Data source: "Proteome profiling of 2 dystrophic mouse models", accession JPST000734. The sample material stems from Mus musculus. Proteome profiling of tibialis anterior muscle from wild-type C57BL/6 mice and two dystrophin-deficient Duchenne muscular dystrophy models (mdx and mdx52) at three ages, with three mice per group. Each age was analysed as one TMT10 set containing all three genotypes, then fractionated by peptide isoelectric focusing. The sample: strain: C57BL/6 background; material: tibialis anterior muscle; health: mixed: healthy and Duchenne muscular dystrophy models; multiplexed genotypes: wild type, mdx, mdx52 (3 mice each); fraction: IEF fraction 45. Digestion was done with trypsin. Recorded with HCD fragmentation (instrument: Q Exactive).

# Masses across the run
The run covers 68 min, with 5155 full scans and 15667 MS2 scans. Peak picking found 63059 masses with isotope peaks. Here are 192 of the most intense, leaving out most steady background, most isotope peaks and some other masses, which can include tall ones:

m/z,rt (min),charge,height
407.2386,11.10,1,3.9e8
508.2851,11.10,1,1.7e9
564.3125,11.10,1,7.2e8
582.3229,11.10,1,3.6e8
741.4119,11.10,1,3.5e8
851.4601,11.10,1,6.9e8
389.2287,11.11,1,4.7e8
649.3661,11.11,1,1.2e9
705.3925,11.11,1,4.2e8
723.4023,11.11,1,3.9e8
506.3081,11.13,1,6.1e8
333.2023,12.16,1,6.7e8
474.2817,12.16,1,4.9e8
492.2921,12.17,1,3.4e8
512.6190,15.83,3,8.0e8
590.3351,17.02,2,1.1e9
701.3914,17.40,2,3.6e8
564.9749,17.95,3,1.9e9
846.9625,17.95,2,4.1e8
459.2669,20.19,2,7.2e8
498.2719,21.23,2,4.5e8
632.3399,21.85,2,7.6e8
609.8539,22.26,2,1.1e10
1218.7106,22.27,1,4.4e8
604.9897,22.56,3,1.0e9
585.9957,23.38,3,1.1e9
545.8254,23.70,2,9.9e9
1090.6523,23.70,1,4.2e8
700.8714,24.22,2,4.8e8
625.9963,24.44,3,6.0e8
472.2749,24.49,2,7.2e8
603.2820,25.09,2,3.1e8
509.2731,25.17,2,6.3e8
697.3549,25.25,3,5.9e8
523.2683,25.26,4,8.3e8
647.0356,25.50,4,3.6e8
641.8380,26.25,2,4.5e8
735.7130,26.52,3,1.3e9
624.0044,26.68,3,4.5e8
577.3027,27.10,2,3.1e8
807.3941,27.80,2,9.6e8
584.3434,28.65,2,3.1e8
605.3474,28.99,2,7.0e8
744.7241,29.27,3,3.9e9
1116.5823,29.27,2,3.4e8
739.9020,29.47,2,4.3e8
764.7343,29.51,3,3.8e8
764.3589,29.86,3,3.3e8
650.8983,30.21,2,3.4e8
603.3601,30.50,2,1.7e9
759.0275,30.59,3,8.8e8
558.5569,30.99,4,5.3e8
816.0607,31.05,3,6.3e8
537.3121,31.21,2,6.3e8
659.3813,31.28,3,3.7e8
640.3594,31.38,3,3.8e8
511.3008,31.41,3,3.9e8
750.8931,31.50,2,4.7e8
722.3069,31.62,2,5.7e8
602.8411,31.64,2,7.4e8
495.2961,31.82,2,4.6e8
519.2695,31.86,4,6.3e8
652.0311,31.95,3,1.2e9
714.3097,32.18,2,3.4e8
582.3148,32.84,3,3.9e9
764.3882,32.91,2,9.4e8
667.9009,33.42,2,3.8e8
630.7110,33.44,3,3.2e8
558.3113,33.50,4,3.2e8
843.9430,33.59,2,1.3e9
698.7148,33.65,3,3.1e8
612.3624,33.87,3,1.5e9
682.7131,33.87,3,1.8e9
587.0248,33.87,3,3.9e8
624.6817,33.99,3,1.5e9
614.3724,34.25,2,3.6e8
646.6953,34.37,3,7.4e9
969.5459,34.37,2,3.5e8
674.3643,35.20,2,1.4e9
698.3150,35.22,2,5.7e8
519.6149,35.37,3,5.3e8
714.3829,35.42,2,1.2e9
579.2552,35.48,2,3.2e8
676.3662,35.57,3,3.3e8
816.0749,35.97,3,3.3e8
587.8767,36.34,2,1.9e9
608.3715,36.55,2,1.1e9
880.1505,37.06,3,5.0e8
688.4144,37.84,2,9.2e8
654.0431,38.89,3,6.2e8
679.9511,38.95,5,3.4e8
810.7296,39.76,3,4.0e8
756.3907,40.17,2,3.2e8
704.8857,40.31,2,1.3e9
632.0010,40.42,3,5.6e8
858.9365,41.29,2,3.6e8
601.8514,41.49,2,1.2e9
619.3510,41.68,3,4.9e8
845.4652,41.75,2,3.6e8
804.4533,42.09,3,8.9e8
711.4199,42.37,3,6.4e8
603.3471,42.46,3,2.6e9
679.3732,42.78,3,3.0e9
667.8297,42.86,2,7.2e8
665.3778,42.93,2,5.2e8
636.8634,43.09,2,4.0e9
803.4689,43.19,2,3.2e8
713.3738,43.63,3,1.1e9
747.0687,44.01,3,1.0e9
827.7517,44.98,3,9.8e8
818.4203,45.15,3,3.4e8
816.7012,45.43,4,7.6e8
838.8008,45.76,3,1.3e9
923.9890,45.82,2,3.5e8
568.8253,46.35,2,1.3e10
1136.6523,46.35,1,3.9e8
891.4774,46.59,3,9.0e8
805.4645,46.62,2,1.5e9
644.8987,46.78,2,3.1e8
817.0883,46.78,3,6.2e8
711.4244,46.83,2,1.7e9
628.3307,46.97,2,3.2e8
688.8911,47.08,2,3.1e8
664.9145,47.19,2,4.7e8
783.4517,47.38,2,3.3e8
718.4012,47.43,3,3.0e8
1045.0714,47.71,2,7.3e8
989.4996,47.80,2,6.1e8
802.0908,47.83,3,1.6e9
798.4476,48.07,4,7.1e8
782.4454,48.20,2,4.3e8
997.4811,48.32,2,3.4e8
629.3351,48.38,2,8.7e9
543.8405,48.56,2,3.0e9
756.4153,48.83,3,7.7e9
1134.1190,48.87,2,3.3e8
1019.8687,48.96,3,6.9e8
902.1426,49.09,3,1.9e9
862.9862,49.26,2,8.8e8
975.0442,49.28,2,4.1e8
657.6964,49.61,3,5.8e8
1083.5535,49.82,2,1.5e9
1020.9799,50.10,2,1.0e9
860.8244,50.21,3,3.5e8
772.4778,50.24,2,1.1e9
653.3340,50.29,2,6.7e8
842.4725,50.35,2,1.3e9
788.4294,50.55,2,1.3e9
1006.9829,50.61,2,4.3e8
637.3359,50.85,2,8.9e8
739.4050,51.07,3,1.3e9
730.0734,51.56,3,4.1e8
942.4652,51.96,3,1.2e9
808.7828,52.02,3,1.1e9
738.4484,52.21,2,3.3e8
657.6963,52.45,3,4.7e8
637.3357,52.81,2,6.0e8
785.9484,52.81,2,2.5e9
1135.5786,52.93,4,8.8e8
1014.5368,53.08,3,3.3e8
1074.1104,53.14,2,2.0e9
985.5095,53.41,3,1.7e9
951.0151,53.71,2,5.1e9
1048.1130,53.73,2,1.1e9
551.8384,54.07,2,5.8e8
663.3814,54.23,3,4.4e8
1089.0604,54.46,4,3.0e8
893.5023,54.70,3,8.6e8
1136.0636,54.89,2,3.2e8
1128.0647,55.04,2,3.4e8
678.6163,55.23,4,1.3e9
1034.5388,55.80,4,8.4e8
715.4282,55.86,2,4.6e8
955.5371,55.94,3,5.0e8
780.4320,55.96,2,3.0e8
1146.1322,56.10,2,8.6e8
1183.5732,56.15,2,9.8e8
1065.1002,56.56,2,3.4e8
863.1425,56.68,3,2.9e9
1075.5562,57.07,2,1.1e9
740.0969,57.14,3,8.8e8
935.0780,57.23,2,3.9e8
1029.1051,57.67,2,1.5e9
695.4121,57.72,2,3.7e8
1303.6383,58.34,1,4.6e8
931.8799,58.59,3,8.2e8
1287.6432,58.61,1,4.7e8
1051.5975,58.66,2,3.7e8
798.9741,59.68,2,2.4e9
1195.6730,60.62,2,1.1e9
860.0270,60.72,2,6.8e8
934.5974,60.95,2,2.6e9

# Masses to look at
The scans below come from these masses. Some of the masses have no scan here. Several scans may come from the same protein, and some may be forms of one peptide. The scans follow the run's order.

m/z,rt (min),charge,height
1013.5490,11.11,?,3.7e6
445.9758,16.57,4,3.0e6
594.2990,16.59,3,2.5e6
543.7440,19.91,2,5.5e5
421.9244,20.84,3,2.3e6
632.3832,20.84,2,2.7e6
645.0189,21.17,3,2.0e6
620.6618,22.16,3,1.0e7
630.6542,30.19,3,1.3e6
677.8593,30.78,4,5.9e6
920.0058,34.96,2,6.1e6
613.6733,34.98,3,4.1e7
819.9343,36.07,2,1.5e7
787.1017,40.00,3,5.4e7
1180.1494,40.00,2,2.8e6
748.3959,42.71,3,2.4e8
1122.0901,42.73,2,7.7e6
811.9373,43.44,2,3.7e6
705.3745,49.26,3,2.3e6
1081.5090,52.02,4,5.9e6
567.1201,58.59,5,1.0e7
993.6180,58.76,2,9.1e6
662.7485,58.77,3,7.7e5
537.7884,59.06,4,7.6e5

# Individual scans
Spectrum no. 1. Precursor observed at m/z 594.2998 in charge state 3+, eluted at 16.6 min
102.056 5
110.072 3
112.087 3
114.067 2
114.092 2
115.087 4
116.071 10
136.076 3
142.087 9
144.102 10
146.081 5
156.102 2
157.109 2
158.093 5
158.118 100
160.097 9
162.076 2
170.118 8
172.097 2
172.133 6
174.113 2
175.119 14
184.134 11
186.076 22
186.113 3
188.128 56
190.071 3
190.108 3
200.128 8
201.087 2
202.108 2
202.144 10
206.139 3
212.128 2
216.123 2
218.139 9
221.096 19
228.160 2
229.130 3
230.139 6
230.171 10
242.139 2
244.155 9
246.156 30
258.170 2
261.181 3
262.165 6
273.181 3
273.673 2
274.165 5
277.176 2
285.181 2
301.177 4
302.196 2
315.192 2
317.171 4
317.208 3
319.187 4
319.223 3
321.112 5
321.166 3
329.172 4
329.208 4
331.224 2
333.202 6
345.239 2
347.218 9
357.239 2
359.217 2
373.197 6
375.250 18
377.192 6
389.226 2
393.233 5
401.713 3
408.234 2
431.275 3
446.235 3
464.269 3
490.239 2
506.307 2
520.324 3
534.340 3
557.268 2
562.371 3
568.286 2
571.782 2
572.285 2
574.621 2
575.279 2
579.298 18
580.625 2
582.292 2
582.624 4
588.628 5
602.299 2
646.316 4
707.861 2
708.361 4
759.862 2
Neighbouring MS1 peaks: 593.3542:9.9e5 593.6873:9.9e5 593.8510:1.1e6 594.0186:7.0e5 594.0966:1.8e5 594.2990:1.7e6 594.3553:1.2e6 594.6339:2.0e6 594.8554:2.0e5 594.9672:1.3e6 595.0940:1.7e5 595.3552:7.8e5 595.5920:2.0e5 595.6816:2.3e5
Peak annotations: {"y1": 175.119, "y2": 246.156, "y4": 446.235, "y5": 575.279, "y6": 646.316, "y7^2": 401.713, "b1": 393.233, "b2": 464.269, "b3": 579.298, "b6^2": 490.239, "b7^2": 568.286, "y1-H2O": 157.109, "y1-NH3": 158.093, "y2-NH3": 229.130, "y5-H2O": 557.268, "b11-NH3^2": 759.862, "precursor-NH3^3": 588.628, "imm E": 102.056, "imm R-NH3": 112.087, "imm Y": 136.076, "whole tag": 230.171}
Rank 1: (+229.16)-YADERDRAEAEAR
Match probability: 99%

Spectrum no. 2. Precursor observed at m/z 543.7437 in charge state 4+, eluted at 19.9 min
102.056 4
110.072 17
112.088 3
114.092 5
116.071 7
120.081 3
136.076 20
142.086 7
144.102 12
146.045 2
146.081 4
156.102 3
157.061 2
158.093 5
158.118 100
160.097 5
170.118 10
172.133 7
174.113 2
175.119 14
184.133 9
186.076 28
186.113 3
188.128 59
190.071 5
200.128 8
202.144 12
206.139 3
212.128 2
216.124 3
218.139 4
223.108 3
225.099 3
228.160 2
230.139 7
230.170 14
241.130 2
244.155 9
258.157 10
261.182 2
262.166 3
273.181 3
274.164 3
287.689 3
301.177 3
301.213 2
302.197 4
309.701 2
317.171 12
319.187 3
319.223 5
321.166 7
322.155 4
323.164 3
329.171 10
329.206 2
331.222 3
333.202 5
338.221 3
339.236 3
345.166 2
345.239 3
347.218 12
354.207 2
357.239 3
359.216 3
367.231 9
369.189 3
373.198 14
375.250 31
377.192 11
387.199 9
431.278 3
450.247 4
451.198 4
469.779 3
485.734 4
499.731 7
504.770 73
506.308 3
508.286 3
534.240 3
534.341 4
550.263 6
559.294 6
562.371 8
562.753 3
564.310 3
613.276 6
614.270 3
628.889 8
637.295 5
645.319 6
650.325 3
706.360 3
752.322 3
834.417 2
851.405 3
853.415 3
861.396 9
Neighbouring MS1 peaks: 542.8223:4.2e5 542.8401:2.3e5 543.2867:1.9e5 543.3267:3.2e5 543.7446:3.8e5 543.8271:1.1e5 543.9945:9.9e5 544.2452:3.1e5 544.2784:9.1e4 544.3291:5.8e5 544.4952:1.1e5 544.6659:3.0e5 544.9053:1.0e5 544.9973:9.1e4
Peak annotations: {"y1": 175.119, "y2": 322.155, "y3": 451.198, "b1": 367.231, "b3": 645.319, "b3^2": 323.164, "b5": 861.396, "b6^2": 499.731, "y1-NH3": 158.093, "y2-CH4SO": 258.157, "y3-CH4SO": 387.199, "y4-CH4SO": 550.263, "y5-CH4SO": 637.295, "y6-CH4SO": 752.322, "b7-H2O^2": 534.240, "b8-H2O^2": 562.753, "b9-H2O^2": 613.276, "a1": 339.236, "imm E": 102.056, "imm H": 110.072, "imm R-NH3": 112.088, "imm Y": 136.076, "whole tag": 230.170}
Rank 1: (+229.16)-HYDTDHSGTIN(+0.98)SYEM(+15.99)R
Match probability: 45%

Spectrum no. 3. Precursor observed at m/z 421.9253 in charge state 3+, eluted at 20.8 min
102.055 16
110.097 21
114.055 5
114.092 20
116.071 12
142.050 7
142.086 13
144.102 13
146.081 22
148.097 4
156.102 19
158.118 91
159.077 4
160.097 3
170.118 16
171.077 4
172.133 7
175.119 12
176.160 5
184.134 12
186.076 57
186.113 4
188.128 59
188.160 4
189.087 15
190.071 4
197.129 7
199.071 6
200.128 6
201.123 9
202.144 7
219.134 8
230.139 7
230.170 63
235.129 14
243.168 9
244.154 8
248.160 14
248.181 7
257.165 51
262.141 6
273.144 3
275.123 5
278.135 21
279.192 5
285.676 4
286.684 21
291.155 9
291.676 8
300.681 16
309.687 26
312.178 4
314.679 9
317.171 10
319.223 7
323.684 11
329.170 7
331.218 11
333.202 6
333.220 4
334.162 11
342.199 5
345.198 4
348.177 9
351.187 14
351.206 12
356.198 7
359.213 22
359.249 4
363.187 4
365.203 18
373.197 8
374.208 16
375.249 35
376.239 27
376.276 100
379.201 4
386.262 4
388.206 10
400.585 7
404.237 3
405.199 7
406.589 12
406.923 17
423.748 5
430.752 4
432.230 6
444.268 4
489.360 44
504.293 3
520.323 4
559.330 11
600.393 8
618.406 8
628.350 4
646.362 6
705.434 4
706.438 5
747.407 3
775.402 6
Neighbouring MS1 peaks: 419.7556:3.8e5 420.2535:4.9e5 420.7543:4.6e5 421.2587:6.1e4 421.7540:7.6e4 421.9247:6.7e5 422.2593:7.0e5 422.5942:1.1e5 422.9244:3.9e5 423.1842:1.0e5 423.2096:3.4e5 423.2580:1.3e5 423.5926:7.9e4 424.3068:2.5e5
Peak annotations: {"y1": 376.276, "y2": 489.360, "y3": 618.406, "y4": 705.434, "b3": 559.330, "b4": 646.362, "b5": 775.402, "y1-NH3": 359.249, "y3-H2O": 600.393, "b4-H2O": 628.350, "a5": 747.407, "imm E": 102.055, "whole tag": 230.170}
Rank 1: (+229.16)-LSESELK(+229.16)
Match probability: 90%

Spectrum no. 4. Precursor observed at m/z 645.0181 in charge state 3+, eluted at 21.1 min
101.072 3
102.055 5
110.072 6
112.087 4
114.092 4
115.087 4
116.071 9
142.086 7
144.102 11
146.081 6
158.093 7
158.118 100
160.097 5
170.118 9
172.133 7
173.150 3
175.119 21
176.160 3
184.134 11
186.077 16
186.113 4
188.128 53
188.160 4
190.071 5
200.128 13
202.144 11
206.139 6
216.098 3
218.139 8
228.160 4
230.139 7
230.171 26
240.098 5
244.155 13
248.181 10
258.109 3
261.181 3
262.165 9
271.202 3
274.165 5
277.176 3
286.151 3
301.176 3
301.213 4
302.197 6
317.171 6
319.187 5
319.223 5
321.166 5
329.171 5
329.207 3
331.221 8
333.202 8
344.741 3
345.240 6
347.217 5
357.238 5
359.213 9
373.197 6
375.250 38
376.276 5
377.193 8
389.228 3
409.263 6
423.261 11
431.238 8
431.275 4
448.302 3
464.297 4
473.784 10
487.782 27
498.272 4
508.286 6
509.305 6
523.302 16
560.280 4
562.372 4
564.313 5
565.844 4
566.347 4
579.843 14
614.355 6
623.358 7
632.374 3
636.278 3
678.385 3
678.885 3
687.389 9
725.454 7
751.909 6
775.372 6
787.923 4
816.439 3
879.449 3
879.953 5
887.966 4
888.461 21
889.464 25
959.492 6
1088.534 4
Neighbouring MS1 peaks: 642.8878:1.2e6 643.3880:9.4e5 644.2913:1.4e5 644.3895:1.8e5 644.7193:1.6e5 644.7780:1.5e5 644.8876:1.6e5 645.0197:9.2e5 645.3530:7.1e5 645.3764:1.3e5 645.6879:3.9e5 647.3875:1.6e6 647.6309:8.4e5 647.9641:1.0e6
Peak annotations: {"y1": 175.119, "y3": 431.238, "y4": 560.280, "y6": 775.372, "y7": 888.461, "y8": 959.492, "y9": 1088.534, "y11^2": 787.923, "b1": 359.213, "b3^2": 423.261, "b4^2": 487.782, "b5^2": 523.302, "b6^2": 579.843, "b7^2": 623.358, "b8^2": 687.389, "b9^2": 751.909, "y1-NH3": 158.093, "y2-NH3": 286.151, "b7-H2O^2": 614.355, "b8-H2O^2": 678.385, "a1": 331.221, "imm Q": 101.072, "imm E": 102.055, "imm R-NH3": 112.087, "whole tag": 230.171, "b8-H2O^2+i": 678.885}
Rank 1: (+229.16)-EK(+229.16)EEALSQEQQR
Match probability: 99%

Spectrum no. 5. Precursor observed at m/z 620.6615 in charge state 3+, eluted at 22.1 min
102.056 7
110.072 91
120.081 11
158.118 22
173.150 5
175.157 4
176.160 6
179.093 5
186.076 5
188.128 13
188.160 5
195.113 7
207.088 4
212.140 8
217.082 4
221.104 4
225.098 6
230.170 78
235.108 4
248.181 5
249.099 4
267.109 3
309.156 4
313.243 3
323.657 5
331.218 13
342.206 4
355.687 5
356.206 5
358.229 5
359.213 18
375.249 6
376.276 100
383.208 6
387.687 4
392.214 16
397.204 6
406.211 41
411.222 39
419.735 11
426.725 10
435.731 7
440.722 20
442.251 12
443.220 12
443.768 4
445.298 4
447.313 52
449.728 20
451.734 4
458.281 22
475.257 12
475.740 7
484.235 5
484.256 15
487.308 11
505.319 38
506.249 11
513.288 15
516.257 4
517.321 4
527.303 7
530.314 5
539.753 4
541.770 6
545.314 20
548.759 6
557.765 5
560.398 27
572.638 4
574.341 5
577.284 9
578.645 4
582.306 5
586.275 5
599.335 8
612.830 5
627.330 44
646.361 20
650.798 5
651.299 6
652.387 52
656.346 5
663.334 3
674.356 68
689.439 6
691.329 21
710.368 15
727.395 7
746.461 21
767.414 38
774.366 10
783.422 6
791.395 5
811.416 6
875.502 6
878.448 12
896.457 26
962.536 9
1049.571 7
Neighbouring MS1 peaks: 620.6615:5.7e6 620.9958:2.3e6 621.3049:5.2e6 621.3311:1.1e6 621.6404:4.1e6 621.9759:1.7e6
Peak annotations: {"y1": 376.276, "y2": 447.313, "y3": 560.398, "y4": 689.439, "y5": 746.461, "y6": 875.502, "y7": 962.536, "y8": 1049.571, "b1": 458.281, "b2": 545.314, "b3": 674.356, "b4": 811.416, "b4^2": 406.211, "b5^2": 449.728, "b7^2": 557.765, "b8^2": 586.275, "b9^2": 650.798, "b2-H2O": 527.303, "b3-H2O": 656.346, "b4-H2O^2": 397.204, "b5-H2O^2": 440.722, "b6-H2O^2": 484.235, "b7-H2O^2": 548.759, "a2": 517.321, "a3": 646.361, "a4": 783.422, "int HS-H2O": 207.088, "int SE": 217.082, "int HS": 225.098, "int EH-H2O": 249.099, "int EH": 267.109, "imm E": 102.056, "imm H": 110.072, "whole tag": 230.170, "b9^2+i": 651.299}
Rank 1: (+229.16)-K(+100.02)SEHSSEGELAK(+229.16)
Match probability: 90%

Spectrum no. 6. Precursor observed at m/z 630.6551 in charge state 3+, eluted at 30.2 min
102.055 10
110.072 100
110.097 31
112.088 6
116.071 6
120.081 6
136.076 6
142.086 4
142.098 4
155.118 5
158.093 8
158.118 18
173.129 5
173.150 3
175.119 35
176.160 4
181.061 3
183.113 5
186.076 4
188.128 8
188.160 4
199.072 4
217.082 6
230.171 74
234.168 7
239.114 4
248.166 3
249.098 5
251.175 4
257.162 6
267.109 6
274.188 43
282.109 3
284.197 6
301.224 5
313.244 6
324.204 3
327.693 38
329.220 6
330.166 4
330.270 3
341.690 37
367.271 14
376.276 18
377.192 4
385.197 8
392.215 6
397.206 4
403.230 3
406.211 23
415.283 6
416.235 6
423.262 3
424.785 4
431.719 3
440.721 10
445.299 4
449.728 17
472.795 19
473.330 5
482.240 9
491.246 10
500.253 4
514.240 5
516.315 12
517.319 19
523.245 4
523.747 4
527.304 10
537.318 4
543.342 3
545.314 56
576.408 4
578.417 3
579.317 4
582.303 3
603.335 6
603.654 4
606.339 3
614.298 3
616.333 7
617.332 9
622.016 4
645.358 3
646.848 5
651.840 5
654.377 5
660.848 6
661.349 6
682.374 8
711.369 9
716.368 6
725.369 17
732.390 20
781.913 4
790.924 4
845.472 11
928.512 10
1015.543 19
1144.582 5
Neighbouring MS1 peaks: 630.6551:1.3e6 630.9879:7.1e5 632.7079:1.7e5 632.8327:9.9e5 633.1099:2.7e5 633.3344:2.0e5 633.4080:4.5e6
Peak annotations: {"y1": 175.119, "y2": 274.188, "y3": 403.230, "y4": 516.315, "y5": 645.358, "y6": 732.390, "y7": 845.472, "b2": 545.314, "b3": 682.374, "b3^2": 341.690, "b4^2": 406.211, "b5^2": 449.728, "b6^2": 523.245, "y1-NH3": 158.093, "y2-NH3": 257.162, "y8-CH4SO": 928.512, "y9-CH4SO": 1015.543, "y10-CH4SO": 1144.582, "b2-H2O": 527.304, "b4-H2O^2": 397.206, "b5-H2O^2": 440.721, "b6-H2O^2": 514.240, "b8-H2O^2": 614.298, "a2": 517.319, "a3": 654.377, "int ES-H2O": 199.072, "int ES": 217.082, "int HE-CO": 239.114, "int HE-H2O": 249.098, "int HE": 267.109, "int ISE": 330.166, "imm E": 102.055, "imm H": 110.072, "imm R-NH3": 112.088, "whole tag": 230.171, "b6^2+i": 523.747}
Rank 1: (+229.16)-SK(+100.02)HESM(+15.99)ISELEVR
Match probability: 85%

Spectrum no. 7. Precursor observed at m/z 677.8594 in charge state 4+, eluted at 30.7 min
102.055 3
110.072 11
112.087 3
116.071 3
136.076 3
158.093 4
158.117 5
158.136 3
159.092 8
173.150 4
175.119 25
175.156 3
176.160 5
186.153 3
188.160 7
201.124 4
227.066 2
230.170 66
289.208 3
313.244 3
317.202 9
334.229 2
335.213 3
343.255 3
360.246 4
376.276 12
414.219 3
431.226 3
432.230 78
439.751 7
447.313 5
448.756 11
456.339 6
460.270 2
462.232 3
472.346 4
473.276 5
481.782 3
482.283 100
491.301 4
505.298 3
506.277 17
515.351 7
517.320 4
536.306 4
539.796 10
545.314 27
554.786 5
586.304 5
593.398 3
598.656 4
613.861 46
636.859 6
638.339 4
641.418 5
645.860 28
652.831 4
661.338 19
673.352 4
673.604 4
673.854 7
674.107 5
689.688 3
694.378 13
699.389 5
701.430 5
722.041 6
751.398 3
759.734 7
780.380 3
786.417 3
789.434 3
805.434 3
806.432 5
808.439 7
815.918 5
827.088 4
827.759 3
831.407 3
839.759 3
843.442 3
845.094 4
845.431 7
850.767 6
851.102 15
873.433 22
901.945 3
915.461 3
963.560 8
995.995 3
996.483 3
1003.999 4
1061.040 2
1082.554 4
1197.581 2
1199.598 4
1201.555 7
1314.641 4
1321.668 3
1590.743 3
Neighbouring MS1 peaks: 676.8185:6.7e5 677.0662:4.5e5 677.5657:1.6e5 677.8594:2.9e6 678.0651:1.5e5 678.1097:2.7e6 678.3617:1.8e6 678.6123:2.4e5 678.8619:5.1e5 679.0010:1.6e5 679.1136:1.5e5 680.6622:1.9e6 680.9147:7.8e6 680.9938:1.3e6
Peak annotations: {"y1": 175.119, "y6": 963.560, "y6^2": 482.283, "y7^2": 539.796, "y9": 1321.668, "y9^2": 661.338, "y11^3": 598.656, "y14^3": 689.688, "y15^2": 1082.554, "y15^3": 722.041, "y16^3": 759.734, "b1": 317.202, "b2": 432.230, "b3": 545.314, "b5": 699.389, "b6": 786.417, "b7": 915.461, "b8^2": 636.859, "b9^2": 694.378, "b10^2": 751.398, "b11^2": 815.918, "b12^2": 873.433, "b13^2": 901.945, "b17^3": 845.431, "y1-NH3": 158.093, "y2-NH3": 515.351, "y3-NH3": 701.430, "y6-H2O^2": 473.276, "y9-NH3^2": 652.831, "b2-H2O": 414.219, "a1": 289.208, "a3": 517.320, "precursor-H2O^4": 673.352, "precursor-NH3^4": 673.604, "int PGSEK(+229.16)D": 843.442, "imm E": 102.055, "imm R-NH3": 112.087, "imm W": 159.092, "whole tag": 230.170, "precursor-NH3^4+i": 673.854, "precursor-NH3^4+2i": 674.107}
Rank 1: (+229.16)-SDLPGSEK(+229.16)DNEDGSTWK(+229.16)R
Match probability: 99%

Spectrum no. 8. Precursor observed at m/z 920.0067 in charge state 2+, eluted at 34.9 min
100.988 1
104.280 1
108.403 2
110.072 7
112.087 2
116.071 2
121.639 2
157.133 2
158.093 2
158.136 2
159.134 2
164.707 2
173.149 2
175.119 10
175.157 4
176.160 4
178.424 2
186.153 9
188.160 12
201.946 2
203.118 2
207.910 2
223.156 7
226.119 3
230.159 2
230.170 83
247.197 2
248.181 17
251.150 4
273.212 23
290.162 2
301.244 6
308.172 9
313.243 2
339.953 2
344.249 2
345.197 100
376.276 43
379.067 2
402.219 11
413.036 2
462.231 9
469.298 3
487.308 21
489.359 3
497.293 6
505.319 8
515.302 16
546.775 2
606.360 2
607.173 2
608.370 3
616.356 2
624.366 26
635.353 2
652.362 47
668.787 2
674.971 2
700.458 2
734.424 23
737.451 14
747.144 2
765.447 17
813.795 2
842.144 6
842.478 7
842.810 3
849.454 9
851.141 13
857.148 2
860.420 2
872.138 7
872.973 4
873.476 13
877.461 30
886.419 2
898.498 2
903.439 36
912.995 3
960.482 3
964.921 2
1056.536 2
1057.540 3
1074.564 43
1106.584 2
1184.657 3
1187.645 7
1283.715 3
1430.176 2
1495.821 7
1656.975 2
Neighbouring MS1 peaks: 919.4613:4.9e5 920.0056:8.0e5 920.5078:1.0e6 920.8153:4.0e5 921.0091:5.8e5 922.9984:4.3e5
Peak annotations: {"y1": 376.276, "y2": 505.319, "y4": 734.424, "y5": 849.454, "y7": 1074.564, "y8": 1187.645, "b1": 345.197, "b2": 402.219, "b3": 515.302, "b4": 652.362, "b5": 765.447, "y3-NH3": 616.356, "y6-NH3": 960.482, "y7-NH3": 1057.540, "b3-H2O": 497.293, "a3": 487.308, "a4": 624.366, "a5": 737.451, "int LH-CO": 223.156, "int PQ": 226.119, "int LH": 251.150, "int GLH": 308.172, "imm H": 110.072, "whole tag": 230.170}
Rank 1: (+229.16)-N(+0.98)GLHLPQDTQEK(+229.16)
Match probability: 99%

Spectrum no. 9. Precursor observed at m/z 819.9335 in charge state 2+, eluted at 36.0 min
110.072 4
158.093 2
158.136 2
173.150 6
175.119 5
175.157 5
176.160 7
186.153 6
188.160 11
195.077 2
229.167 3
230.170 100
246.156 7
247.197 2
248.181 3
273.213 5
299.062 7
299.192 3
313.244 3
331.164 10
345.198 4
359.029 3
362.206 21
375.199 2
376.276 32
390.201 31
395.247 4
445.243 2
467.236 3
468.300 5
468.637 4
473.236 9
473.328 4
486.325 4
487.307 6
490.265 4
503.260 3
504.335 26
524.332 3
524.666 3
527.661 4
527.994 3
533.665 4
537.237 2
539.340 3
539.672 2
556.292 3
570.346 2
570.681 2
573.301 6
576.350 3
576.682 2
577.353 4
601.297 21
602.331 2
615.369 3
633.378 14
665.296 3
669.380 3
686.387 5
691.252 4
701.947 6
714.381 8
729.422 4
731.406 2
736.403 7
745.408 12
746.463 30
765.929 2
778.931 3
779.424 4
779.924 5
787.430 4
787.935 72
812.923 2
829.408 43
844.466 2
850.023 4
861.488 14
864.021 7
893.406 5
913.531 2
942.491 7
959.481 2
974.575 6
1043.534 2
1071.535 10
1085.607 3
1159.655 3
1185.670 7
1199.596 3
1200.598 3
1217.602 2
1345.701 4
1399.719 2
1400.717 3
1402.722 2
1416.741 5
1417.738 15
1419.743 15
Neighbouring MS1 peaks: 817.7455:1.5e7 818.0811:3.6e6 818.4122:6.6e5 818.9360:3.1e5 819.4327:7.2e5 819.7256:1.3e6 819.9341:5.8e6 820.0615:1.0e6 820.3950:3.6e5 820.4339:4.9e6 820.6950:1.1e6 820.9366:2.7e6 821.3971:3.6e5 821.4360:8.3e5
Peak annotations: {"y1": 376.276, "y2": 504.335, "y3": 633.378, "y4": 746.463, "y5": 861.488, "y6": 974.575, "b1": 390.201, "b2": 537.237, "b3": 665.296, "b5": 893.406, "y2-H2O": 486.325, "y2-NH3": 487.307, "y3-H2O": 615.369, "y5-NH3": 844.466, "y7-NH3": 1085.607, "y8-CH4SO": 1185.670, "b2-CH4SO": 473.236, "b3-CH4SO": 601.297, "b4-CH4SO": 714.381, "b5-CH4SO": 829.408, "b6-CH4SO": 942.491, "b7-CH4SO": 1071.535, "b8-CH4SO": 1199.596, "a1": 362.206, "precursor-CH4SO^2": 787.935, "whole tag": 230.170, "b8-CH4SO+i": 1200.598}
Rank 1: (+229.16)-C(+57.02)M(+15.99)QLDLEQK(+229.16)
Match probability: 99%

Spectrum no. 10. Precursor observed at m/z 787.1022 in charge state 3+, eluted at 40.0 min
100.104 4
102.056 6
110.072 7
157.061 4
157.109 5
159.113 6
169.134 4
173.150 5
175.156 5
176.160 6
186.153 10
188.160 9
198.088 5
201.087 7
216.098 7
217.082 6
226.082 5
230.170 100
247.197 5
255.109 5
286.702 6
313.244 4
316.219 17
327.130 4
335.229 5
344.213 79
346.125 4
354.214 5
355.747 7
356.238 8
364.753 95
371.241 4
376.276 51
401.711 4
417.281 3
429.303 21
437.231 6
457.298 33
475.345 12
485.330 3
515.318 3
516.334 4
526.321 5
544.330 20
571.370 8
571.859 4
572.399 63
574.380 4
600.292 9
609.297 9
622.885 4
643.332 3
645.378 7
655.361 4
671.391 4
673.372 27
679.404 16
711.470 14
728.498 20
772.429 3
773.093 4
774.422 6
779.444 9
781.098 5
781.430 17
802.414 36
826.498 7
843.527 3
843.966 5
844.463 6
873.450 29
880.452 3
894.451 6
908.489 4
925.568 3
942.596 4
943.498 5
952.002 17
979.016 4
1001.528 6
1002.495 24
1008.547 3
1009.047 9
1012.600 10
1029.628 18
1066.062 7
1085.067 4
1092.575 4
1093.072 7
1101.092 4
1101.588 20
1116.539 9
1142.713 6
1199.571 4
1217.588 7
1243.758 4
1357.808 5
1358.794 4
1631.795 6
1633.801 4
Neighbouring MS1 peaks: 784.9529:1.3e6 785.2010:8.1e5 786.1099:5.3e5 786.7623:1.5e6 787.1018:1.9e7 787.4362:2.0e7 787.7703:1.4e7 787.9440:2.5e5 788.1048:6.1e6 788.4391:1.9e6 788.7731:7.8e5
Peak annotations: {"y1": 376.276, "y2": 475.345, "y3": 572.399, "y3^2": 286.702, "y4": 728.498, "y4^2": 364.753, "y5": 843.527, "y6": 942.596, "y7": 1029.628, "y7^2": 515.318, "y8": 1142.713, "y8^2": 571.859, "y9": 1243.758, "y10": 1357.808, "y10^2": 679.404, "y12^2": 779.444, "y13^2": 843.966, "y14^2": 908.489, "y15^2": 952.002, "y16^2": 1008.547, "b1": 344.213, "b2": 457.298, "b3": 544.330, "b4": 673.372, "b5": 802.414, "b6": 873.450, "b7": 1002.495, "b8": 1116.539, "b9": 1217.588, "b13": 1631.795, "b14^2": 894.451, "y4-NH3": 711.470, "y4-NH3^2": 356.238, "y5-NH3": 826.498, "y6-NH3": 925.568, "y7-NH3": 1012.600, "y15-NH3^2": 943.498, "b3-H2O": 526.321, "b4-H2O": 655.361, "b9-H2O": 1199.571, "a1": 316.219, "a2": 429.303, "a3": 516.334, "a4": 645.378, "a5": 774.422, "precursor-H2O^3": 781.098, "precursor-NH3^3": 781.430, "int NT-H2O": 198.088, "int EA": 201.087, "int NT": 216.098, "int SE": 217.082, "int SEE": 346.125, "imm E": 102.056, "whole tag": 230.170, "y13^2+i": 844.463}
Rank 1: (+229.16)-NLSEEAENTISVDRPVK(+229.16)
Match probability: 99%

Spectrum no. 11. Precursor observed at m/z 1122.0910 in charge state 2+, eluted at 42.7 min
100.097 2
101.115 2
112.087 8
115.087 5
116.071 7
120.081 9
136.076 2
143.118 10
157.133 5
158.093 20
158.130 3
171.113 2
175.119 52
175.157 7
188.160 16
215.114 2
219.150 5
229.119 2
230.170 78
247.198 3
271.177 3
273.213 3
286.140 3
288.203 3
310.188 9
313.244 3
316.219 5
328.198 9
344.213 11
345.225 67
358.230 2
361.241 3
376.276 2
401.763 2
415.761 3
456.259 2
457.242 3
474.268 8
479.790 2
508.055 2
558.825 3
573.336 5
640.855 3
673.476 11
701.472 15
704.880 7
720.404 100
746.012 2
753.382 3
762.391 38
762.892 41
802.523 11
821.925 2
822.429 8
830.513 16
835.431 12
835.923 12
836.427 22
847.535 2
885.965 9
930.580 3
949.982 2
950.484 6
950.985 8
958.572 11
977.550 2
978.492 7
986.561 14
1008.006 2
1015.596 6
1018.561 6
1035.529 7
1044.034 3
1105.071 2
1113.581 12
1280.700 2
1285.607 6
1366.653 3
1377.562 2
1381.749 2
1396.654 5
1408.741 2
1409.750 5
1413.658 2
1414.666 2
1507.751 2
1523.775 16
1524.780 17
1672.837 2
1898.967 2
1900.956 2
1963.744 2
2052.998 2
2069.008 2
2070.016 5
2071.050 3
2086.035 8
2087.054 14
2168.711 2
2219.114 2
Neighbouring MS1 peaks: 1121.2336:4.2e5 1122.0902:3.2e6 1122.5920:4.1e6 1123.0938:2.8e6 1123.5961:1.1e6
Peak annotations: {"y1": 175.119, "y2": 288.203, "y3": 345.225, "y4": 474.268, "y5": 573.336, "y6": 720.404, "y7": 835.431, "y11": 1285.607, "y12": 1413.658, "y14^2": 950.484, "b1": 344.213, "b2": 701.472, "b3": 830.513, "b4": 958.572, "b5": 1015.596, "b8": 1408.741, "b8^2": 704.880, "b9": 1523.775, "b9^2": 762.391, "b10^2": 835.923, "b12": 1898.967, "b12^2": 949.982, "b13^2": 978.492, "y1-NH3": 158.093, "y2-NH3": 271.177, "y3-NH3": 328.198, "y4-H2O": 456.259, "y4-NH3": 457.242, "b9-H2O^2": 753.382, "a1": 316.219, "a2": 673.476, "a3": 802.523, "a4": 930.580, "precursor-NH3^2": 1113.581, "int GL-CO": 143.118, "int GL": 171.113, "int VE": 229.119, "int VEG": 286.140, "imm R-NH3": 112.087, "imm F": 120.081, "imm Y": 136.076, "whole tag": 230.170, "b9^2+i": 762.892, "b10^2+i": 836.427, "y14^2+i": 950.985, "y12+i": 1414.666, "b9+i": 1524.780}
Rank 1: (+229.16)-NK(+229.16)EQGTYEDFVEGLR
Match probability: 99%

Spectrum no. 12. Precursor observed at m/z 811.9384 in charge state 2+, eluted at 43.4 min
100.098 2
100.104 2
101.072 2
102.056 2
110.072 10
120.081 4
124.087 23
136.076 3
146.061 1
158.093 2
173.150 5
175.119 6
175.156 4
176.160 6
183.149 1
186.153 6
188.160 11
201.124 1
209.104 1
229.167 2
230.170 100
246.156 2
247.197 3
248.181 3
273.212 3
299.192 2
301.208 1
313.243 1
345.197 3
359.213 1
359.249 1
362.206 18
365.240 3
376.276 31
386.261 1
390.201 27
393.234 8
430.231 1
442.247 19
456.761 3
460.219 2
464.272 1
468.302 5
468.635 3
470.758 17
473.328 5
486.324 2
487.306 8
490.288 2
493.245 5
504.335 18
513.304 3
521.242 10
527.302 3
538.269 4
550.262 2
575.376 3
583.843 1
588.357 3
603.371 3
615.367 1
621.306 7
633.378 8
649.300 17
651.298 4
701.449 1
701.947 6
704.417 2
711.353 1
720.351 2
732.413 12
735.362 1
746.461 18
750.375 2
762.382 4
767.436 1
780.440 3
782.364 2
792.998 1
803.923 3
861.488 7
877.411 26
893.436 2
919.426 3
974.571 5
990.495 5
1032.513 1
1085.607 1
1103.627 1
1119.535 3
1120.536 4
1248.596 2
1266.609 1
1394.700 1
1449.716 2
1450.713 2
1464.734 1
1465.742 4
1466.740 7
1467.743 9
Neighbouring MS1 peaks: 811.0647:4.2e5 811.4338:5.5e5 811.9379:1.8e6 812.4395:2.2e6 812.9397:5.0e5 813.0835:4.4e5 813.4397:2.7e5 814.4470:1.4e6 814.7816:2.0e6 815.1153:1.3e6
Compared with scan 9, this peptide measures about 15.99 Da lighter. Recurring here: that scan's b1, y1, y2, y3, y4, y5 and y6. Shifted by that mass: scan 9's b2 to 521.242, b3 to 649.300, b5 to 877.411.
Peak annotations: {"y1": 376.276, "y2": 504.335, "y3": 633.378, "y4": 746.461, "y5": 861.488, "y6": 974.571, "b1": 390.201, "b2": 521.242, "b3": 649.300, "b4": 762.382, "b5": 877.411, "b6": 990.495, "b7": 1119.535, "y1-NH3": 359.249, "y2-H2O": 486.324, "y2-NH3": 487.306, "y3-H2O": 615.367, "y7-NH3": 1085.607, "a1": 362.206, "a2": 493.245, "a3": 621.306, "imm Q": 101.072, "imm E": 102.056, "whole tag": 230.170}
Rank 1: (+229.16)-C(+57.02)MQLDLEQK(+229.16)
Match probability: 99%

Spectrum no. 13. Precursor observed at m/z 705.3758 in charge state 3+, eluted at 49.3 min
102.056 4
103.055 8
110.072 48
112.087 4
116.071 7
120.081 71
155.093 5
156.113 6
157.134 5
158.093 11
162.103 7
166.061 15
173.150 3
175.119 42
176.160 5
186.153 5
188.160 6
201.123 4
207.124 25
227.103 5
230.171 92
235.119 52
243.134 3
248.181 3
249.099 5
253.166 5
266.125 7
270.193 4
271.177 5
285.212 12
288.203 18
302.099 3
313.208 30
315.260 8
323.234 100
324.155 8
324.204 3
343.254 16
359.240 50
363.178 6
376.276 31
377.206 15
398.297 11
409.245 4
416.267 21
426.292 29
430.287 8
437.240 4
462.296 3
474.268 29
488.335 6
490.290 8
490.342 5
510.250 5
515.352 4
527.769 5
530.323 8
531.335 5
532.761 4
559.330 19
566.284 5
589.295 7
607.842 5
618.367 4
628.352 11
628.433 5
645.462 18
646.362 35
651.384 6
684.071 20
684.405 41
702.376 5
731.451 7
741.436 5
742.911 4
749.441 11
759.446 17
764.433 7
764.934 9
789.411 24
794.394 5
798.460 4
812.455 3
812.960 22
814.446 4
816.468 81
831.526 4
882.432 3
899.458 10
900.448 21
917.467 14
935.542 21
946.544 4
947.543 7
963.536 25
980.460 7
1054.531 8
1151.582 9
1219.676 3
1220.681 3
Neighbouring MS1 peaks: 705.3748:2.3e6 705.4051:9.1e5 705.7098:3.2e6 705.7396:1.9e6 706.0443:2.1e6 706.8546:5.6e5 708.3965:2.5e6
Peak annotations: {"y1": 175.119, "y2": 288.203, "y3": 359.240, "y4": 474.268, "y5": 589.295, "y6": 702.376, "y7": 789.411, "y8": 917.467, "y9": 1054.531, "y9^2": 527.769, "y10": 1151.582, "b1": 343.254, "b2": 430.287, "b3": 559.330, "b4": 646.362, "b5": 759.446, "b6": 816.468, "b7": 963.536, "y1-NH3": 158.093, "y2-H2O": 270.193, "y2-NH3": 271.177, "y8-H2O": 899.458, "y8-NH3": 900.448, "b4-H2O": 628.352, "b5-H2O": 741.436, "b6-H2O": 798.460, "a1": 315.260, "a3": 531.335, "a4": 618.367, "a5": 731.451, "a7": 935.542, "int SL": 201.123, "int PH-CO": 207.124, "int PH": 235.119, "int HQ": 266.125, "int DDA": 302.099, "int PHQ": 363.178, "int FPHQ": 510.250, "imm E": 102.056, "imm H": 110.072, "imm R-NH3": 112.087, "imm F": 120.081, "whole tag": 230.171}
Rank 1: (+229.16)-LSESLGFPHQSLDDALR
Match probability: 99%

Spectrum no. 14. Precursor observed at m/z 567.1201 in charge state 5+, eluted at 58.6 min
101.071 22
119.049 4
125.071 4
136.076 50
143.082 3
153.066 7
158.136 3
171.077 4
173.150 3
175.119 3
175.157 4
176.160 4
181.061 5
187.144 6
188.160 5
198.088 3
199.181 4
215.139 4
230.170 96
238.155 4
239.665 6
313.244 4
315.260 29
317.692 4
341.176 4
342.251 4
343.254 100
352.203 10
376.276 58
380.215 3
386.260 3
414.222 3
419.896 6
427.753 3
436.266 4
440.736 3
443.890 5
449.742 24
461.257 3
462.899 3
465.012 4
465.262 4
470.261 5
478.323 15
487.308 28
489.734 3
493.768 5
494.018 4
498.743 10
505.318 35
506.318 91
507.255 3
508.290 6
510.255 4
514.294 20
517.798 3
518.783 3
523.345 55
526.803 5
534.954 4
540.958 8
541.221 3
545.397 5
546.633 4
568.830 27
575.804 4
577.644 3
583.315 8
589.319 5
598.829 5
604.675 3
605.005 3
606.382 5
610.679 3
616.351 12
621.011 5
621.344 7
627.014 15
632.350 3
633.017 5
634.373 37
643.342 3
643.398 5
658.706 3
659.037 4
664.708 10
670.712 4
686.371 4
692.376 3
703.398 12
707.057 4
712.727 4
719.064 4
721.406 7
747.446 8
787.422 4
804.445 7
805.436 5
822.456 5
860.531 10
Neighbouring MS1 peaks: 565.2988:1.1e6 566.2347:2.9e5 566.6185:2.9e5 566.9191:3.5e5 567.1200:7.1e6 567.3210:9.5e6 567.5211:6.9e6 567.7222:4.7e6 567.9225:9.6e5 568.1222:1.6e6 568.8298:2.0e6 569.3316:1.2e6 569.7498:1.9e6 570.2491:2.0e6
Peak annotations: {"y1": 376.276, "y2": 505.318, "y4": 747.446, "y5": 860.531, "y6^2": 507.255, "y9^3": 514.294, "y12^3": 633.017, "y13^3": 670.712, "b1": 343.254, "b2": 506.318, "b3": 634.373, "b4": 721.406, "b5": 822.456, "y2-H2O": 487.308, "y3-H2O": 616.351, "y6-NH3^2": 498.743, "b4-H2O": 703.398, "b5-H2O": 804.445, "b5-NH3": 805.436, "a1": 315.260, "a2": 478.323, "a3": 606.382, "int TL-CO": 187.144, "int TL": 215.139, "int LLQD": 470.261, "int DGLK(+229.16)": 643.398, "imm Q": 101.071, "imm Y": 136.076, "whole tag": 230.170}
Rank 1: (+229.16)-LYQSTLLQDGLK(+229.16)DLLEEK(+229.16) with a calcium ion in place of two protons (+37.947 Da) (unlocalised)
Match probability: 90%

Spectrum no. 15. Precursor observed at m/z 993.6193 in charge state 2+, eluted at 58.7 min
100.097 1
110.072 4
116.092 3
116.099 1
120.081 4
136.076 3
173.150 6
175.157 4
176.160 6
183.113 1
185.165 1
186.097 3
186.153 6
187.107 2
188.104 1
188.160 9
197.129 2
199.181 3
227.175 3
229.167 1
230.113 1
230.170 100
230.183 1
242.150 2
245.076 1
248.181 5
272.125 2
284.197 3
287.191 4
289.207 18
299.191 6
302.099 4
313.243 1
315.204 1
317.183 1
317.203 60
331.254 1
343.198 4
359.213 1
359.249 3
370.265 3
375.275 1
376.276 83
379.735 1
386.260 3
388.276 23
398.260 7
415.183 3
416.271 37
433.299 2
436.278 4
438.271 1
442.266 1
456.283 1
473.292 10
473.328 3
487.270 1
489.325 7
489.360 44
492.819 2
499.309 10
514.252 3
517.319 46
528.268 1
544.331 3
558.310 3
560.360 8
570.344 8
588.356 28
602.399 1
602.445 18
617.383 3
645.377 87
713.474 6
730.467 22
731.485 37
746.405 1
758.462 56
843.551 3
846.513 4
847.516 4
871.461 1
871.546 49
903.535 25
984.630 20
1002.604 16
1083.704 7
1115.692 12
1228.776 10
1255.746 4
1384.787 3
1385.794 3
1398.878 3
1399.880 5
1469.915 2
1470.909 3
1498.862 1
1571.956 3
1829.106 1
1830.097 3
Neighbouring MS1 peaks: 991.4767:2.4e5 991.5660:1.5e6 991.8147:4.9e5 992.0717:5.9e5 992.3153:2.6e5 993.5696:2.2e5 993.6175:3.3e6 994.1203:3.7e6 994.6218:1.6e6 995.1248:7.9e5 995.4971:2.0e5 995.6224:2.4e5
Peak annotations: {"y1": 376.276, "y2": 489.360, "y3": 602.445, "y4": 731.485, "y5": 846.513, "y6": 903.535, "y7": 1002.604, "y8": 1115.692, "y9": 1228.776, "y11": 1398.878, "y12": 1469.915, "b1": 317.203, "b2": 416.271, "b3": 517.319, "b4": 588.356, "b5": 645.377, "b6": 758.462, "b7": 871.546, "b8": 984.630, "b9": 1083.704, "b11": 1255.746, "b12": 1384.787, "y1-NH3": 359.249, "y4-H2O": 713.474, "b2-H2O": 398.260, "b3-H2O": 499.309, "b4-H2O": 570.344, "a1": 289.207, "a2": 388.276, "a3": 489.325, "a4": 560.360, "a5": 617.383, "a6": 730.467, "a7": 843.551, "int II-CO": 199.181, "int II": 227.175, "int TAG": 230.113, "int AGI": 242.150, "int DE": 245.076, "int VGD": 272.125, "int GII": 284.197, "int GDE": 302.099, "int TAGI": 343.198, "int GDEI": 415.183, "whole tag": 230.170, "y5+i": 847.516, "b12+i": 1385.794, "y11+i": 1399.880}
Rank 1: (+229.16)-SVTAGIIIVGDEILK(+229.16)
Match probability: 99%

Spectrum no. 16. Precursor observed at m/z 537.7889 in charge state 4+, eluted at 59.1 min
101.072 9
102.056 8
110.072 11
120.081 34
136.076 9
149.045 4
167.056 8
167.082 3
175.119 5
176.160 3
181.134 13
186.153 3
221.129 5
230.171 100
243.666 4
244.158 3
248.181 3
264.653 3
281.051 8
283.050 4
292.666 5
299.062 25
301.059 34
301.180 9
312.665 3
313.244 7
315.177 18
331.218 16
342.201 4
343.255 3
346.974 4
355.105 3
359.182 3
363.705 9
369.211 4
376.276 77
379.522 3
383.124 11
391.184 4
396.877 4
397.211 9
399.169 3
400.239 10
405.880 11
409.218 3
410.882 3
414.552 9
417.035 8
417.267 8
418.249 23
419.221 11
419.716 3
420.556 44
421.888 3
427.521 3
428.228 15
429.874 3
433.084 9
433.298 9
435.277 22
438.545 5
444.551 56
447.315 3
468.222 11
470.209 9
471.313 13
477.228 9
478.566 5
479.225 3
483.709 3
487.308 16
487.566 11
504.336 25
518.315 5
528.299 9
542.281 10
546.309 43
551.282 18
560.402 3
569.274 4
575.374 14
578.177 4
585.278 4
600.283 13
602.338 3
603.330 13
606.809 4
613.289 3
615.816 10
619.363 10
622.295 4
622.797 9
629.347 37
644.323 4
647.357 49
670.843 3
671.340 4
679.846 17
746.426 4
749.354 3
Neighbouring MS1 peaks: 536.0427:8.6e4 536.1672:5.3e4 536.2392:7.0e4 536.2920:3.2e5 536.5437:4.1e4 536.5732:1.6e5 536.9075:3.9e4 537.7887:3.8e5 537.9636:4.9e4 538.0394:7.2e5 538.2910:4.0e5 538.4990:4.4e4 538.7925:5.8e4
Peak annotations: {"y1": 376.276, "y2": 504.336, "y3": 575.374, "y5^2": 428.228, "y7^2": 542.281, "y8^2": 615.816, "b1": 331.218, "b2": 418.249, "b3": 546.309, "b4": 647.357, "b5": 746.426, "y2-NH3": 487.308, "y2-NH3^2": 244.158, "y5-H2O^2": 419.221, "y5-NH3^2": 419.716, "y6-NH3^2": 477.228, "y8-H2O^2": 606.809, "b2-H2O": 400.239, "b3-H2O": 528.299, "b4-H2O": 629.347, "a3": 518.315, "a4": 619.363, "imm Q": 101.072, "imm F": 120.081, "whole tag": 230.171}
Rank 1: (+229.16)-TSQTVATFLDELAQK(+229.16) and a calcium ion in place of two protons (+37.947 Da), position not fixed by the fragments
Match probability: 90%

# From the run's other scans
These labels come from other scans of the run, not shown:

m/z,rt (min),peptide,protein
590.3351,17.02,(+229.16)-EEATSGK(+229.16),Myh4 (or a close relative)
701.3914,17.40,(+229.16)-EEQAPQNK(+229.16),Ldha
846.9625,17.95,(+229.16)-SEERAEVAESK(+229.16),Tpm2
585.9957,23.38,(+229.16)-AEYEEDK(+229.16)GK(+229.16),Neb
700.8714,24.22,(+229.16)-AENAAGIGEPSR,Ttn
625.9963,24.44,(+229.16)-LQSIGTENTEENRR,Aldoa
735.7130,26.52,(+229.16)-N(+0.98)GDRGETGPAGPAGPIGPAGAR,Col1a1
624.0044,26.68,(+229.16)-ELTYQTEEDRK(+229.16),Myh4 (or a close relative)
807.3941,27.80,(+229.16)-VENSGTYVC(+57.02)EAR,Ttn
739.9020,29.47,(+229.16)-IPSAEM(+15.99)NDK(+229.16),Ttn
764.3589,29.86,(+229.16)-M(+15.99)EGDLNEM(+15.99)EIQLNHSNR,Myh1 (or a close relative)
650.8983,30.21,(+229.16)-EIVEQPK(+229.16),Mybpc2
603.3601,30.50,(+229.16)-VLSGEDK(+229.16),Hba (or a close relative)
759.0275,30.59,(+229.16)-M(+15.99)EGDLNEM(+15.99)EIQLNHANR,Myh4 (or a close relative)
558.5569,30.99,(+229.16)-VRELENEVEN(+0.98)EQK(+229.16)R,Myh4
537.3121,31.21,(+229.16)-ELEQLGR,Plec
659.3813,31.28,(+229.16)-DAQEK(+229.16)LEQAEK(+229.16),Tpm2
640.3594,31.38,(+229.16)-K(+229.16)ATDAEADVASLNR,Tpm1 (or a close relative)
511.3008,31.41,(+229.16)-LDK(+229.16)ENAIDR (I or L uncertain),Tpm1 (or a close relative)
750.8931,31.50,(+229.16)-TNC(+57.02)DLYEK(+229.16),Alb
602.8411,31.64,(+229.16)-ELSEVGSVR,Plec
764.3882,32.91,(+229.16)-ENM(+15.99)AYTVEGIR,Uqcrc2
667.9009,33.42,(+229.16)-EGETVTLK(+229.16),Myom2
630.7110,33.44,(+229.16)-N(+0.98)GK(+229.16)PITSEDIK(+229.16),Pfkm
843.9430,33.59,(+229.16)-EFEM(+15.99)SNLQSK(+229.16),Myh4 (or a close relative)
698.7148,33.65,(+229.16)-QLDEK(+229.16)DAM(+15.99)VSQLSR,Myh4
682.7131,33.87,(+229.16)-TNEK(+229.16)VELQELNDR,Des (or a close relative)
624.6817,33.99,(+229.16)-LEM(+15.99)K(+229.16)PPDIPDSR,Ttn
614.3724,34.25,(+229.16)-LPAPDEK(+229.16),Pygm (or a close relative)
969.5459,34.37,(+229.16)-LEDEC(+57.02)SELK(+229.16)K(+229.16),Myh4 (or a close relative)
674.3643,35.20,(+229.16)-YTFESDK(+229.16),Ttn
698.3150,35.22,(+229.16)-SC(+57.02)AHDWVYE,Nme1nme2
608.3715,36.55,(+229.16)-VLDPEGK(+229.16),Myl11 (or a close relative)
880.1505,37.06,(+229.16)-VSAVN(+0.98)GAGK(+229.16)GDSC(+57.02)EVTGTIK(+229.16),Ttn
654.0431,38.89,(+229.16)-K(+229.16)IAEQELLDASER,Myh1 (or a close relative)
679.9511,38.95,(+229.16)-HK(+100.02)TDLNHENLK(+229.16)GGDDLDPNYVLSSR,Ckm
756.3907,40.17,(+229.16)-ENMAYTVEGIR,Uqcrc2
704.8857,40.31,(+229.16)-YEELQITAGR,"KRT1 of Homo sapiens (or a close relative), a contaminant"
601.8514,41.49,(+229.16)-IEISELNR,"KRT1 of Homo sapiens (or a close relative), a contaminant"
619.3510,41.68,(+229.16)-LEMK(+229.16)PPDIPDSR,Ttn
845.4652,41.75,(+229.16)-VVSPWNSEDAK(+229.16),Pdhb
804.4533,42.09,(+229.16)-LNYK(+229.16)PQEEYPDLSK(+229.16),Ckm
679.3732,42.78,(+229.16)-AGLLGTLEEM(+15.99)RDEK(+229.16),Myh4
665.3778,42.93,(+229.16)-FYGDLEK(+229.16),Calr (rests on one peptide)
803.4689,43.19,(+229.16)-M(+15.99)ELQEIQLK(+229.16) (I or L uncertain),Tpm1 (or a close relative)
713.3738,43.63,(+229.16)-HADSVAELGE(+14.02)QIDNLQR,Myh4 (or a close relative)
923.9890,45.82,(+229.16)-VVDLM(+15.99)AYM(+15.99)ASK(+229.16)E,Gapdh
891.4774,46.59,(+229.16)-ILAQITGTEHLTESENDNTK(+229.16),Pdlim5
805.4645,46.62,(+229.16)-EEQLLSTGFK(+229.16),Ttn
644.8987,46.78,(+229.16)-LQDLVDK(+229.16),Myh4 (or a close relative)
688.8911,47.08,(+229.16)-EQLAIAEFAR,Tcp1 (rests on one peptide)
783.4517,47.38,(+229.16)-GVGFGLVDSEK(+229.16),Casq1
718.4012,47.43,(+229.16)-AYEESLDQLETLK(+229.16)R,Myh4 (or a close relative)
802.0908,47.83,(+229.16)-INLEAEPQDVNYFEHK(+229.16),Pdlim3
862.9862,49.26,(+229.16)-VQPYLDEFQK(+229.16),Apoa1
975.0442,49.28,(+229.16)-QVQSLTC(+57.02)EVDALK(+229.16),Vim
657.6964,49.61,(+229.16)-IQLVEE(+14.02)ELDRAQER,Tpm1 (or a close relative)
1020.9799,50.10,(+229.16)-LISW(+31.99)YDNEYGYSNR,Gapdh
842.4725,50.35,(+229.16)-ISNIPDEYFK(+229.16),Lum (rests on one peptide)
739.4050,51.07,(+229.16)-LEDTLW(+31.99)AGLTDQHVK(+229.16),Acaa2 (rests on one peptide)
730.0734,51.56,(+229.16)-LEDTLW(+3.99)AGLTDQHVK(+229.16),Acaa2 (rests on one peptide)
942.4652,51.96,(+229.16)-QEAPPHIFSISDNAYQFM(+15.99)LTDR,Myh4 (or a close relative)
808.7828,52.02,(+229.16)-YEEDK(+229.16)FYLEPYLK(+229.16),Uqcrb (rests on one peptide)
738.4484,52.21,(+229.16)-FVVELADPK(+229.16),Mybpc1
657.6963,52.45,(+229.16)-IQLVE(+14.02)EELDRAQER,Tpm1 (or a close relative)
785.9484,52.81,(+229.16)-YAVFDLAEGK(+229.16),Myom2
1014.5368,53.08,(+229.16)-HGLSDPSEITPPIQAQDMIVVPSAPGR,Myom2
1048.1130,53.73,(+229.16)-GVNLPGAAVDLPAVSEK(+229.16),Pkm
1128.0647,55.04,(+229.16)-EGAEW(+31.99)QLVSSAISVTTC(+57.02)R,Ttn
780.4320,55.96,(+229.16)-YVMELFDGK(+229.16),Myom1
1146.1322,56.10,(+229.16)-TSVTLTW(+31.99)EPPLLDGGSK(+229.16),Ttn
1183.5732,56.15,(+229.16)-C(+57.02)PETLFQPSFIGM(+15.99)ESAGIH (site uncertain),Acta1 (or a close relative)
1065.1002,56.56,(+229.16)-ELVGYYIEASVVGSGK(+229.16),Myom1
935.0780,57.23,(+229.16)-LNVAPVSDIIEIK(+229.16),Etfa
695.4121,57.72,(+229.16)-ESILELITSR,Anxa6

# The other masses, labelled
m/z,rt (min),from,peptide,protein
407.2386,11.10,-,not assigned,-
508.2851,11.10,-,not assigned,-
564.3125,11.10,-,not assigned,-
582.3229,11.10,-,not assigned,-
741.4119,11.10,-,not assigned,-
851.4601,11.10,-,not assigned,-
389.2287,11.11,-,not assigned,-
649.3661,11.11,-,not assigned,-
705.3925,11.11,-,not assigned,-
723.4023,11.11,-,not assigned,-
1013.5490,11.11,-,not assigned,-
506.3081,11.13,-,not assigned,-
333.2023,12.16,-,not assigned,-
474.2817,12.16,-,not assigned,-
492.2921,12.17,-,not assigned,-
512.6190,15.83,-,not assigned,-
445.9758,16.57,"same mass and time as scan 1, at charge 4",(+229.16)-YADERDRAEAEAR,Myh11
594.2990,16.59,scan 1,(+229.16)-YADERDRAEAEAR,Myh11
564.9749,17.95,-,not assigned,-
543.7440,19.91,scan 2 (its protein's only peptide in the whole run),(+229.16)-HYDTDHSGTIN(+0.98)SYEM(+15.99)R (only a guess),"Capn3, if the peptide is right (rests on one peptide)"
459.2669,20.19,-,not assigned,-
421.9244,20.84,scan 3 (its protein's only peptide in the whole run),(+229.16)-LSESELK(+229.16),Tmod3 (rests on one peptide)
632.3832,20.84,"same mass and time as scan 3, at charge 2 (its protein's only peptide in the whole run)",(+229.16)-LSESELK(+229.16),Tmod3 (rests on one peptide)
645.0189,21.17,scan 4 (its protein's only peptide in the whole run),(+229.16)-EK(+229.16)EEALSQEQQR,Hip1r (rests on one peptide)
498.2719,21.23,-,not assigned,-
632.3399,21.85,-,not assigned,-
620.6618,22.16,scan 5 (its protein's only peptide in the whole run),(+229.16)-K(+100.02)SEHSSEGELAK(+229.16),Bsg (rests on one peptide)
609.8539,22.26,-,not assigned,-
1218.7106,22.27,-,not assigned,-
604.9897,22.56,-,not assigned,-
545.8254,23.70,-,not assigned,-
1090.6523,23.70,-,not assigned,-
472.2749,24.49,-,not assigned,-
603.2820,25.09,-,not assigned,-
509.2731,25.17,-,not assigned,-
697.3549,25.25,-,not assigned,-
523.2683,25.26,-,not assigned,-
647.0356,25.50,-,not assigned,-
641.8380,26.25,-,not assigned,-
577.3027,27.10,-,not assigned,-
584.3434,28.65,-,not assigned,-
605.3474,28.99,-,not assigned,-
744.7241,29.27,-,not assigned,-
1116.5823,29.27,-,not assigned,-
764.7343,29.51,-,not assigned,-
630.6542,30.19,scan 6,(+229.16)-SK(+100.02)HESM(+15.99)ISELEVR,Myh11
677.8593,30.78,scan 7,(+229.16)-SDLPGSEK(+229.16)DNEDGSTWK(+229.16)R,Nherf2
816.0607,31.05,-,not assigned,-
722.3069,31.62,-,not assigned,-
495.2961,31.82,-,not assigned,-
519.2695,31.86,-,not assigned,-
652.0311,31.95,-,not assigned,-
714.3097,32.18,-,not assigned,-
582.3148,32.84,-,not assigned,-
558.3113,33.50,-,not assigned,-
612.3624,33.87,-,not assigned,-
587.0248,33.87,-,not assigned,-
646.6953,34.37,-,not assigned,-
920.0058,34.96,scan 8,(+229.16)-N(+0.98)GLHLPQDTQEK(+229.16),Thop1
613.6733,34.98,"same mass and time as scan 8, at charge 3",(+229.16)-N(+0.98)GLHLPQDTQEK(+229.16),Thop1
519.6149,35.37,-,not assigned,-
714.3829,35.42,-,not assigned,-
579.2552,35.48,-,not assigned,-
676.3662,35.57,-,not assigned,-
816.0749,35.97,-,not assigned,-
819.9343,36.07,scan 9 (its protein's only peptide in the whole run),(+229.16)-C(+57.02)M(+15.99)QLDLEQK(+229.16),Trim16 (rests on one peptide)
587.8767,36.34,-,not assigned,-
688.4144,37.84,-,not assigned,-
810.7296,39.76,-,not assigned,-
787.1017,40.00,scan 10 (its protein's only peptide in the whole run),(+229.16)-NLSEEAENTISVDRPVK(+229.16),Capn3 (rests on one peptide)
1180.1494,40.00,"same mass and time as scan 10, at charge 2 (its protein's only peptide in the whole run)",(+229.16)-NLSEEAENTISVDRPVK(+229.16),Capn3 (rests on one peptide)
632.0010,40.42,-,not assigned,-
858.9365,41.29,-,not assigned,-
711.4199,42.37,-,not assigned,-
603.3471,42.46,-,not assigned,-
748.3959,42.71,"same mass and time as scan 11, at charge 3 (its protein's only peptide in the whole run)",(+229.16)-NK(+229.16)EQGTYEDFVEGLR,Myl4 (rests on one peptide)
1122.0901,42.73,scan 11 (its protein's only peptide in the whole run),(+229.16)-NK(+229.16)EQGTYEDFVEGLR,Myl4 (rests on one peptide)
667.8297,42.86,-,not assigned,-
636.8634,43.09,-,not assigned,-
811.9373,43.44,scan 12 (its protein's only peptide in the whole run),(+229.16)-C(+57.02)MQLDLEQK(+229.16),Trim16 (rests on one peptide)
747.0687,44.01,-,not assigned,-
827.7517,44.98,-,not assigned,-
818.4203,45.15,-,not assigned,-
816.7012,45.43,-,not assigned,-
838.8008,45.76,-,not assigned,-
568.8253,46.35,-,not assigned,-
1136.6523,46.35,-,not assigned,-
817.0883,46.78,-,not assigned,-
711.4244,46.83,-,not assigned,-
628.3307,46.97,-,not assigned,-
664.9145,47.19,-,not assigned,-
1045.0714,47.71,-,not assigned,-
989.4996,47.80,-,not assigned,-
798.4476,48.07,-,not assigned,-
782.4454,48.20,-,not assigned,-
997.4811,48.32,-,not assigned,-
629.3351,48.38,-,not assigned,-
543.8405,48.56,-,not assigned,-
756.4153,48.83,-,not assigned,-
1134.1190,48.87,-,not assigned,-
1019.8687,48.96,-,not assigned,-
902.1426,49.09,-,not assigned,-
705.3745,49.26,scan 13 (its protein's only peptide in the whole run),(+229.16)-LSESLGFPHQSLDDALR,Arhgef17 (rests on one peptide)
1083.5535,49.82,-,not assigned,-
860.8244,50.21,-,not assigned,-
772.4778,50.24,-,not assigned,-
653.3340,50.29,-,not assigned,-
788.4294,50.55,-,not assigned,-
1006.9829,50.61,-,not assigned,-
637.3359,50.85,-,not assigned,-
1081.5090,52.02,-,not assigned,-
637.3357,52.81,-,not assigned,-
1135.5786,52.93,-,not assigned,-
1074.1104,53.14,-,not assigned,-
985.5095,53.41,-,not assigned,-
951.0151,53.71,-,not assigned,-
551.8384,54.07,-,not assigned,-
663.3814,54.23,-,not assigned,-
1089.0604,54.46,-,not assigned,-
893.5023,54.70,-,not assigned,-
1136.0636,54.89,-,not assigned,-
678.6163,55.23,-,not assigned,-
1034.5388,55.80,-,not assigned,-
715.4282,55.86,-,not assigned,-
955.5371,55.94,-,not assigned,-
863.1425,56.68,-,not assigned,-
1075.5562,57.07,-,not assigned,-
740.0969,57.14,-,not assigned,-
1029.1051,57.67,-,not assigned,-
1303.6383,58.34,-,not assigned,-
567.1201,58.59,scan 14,(+229.16)-LYQSTLLQDGLK(+229.16)DLLEEK(+229.16) with a calcium ion in place of two protons (+37.947 Da) (unlocalised),Klhl41
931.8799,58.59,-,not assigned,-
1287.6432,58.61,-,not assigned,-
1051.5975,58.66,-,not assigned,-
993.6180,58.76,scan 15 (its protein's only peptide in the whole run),(+229.16)-SVTAGIIIVGDEILK(+229.16),Flad1 (rests on one peptide)
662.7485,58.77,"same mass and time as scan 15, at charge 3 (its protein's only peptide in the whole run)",(+229.16)-SVTAGIIIVGDEILK(+229.16),Flad1 (rests on one peptide)
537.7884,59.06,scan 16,"(+229.16)-TSQTVATFLDELAQK(+229.16), carrying a calcium ion in place of two protons (+37.947 Da) at an undetermined site",Thop1
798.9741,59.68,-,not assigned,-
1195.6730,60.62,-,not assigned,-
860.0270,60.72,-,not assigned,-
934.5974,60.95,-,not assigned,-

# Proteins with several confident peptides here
- Scans 1 and 6: 2 peptides of Myosin-11 (Myh11, O08638). These scans cover residues 1030-1042 and 1467-1479 of its 1972 residues.
- Scans 8 and 16: 2 peptides of Thimet oligopeptidase (Thop1, Q8C1A5). These scans cover residues 152-163 and 287-301 of its 687 residues.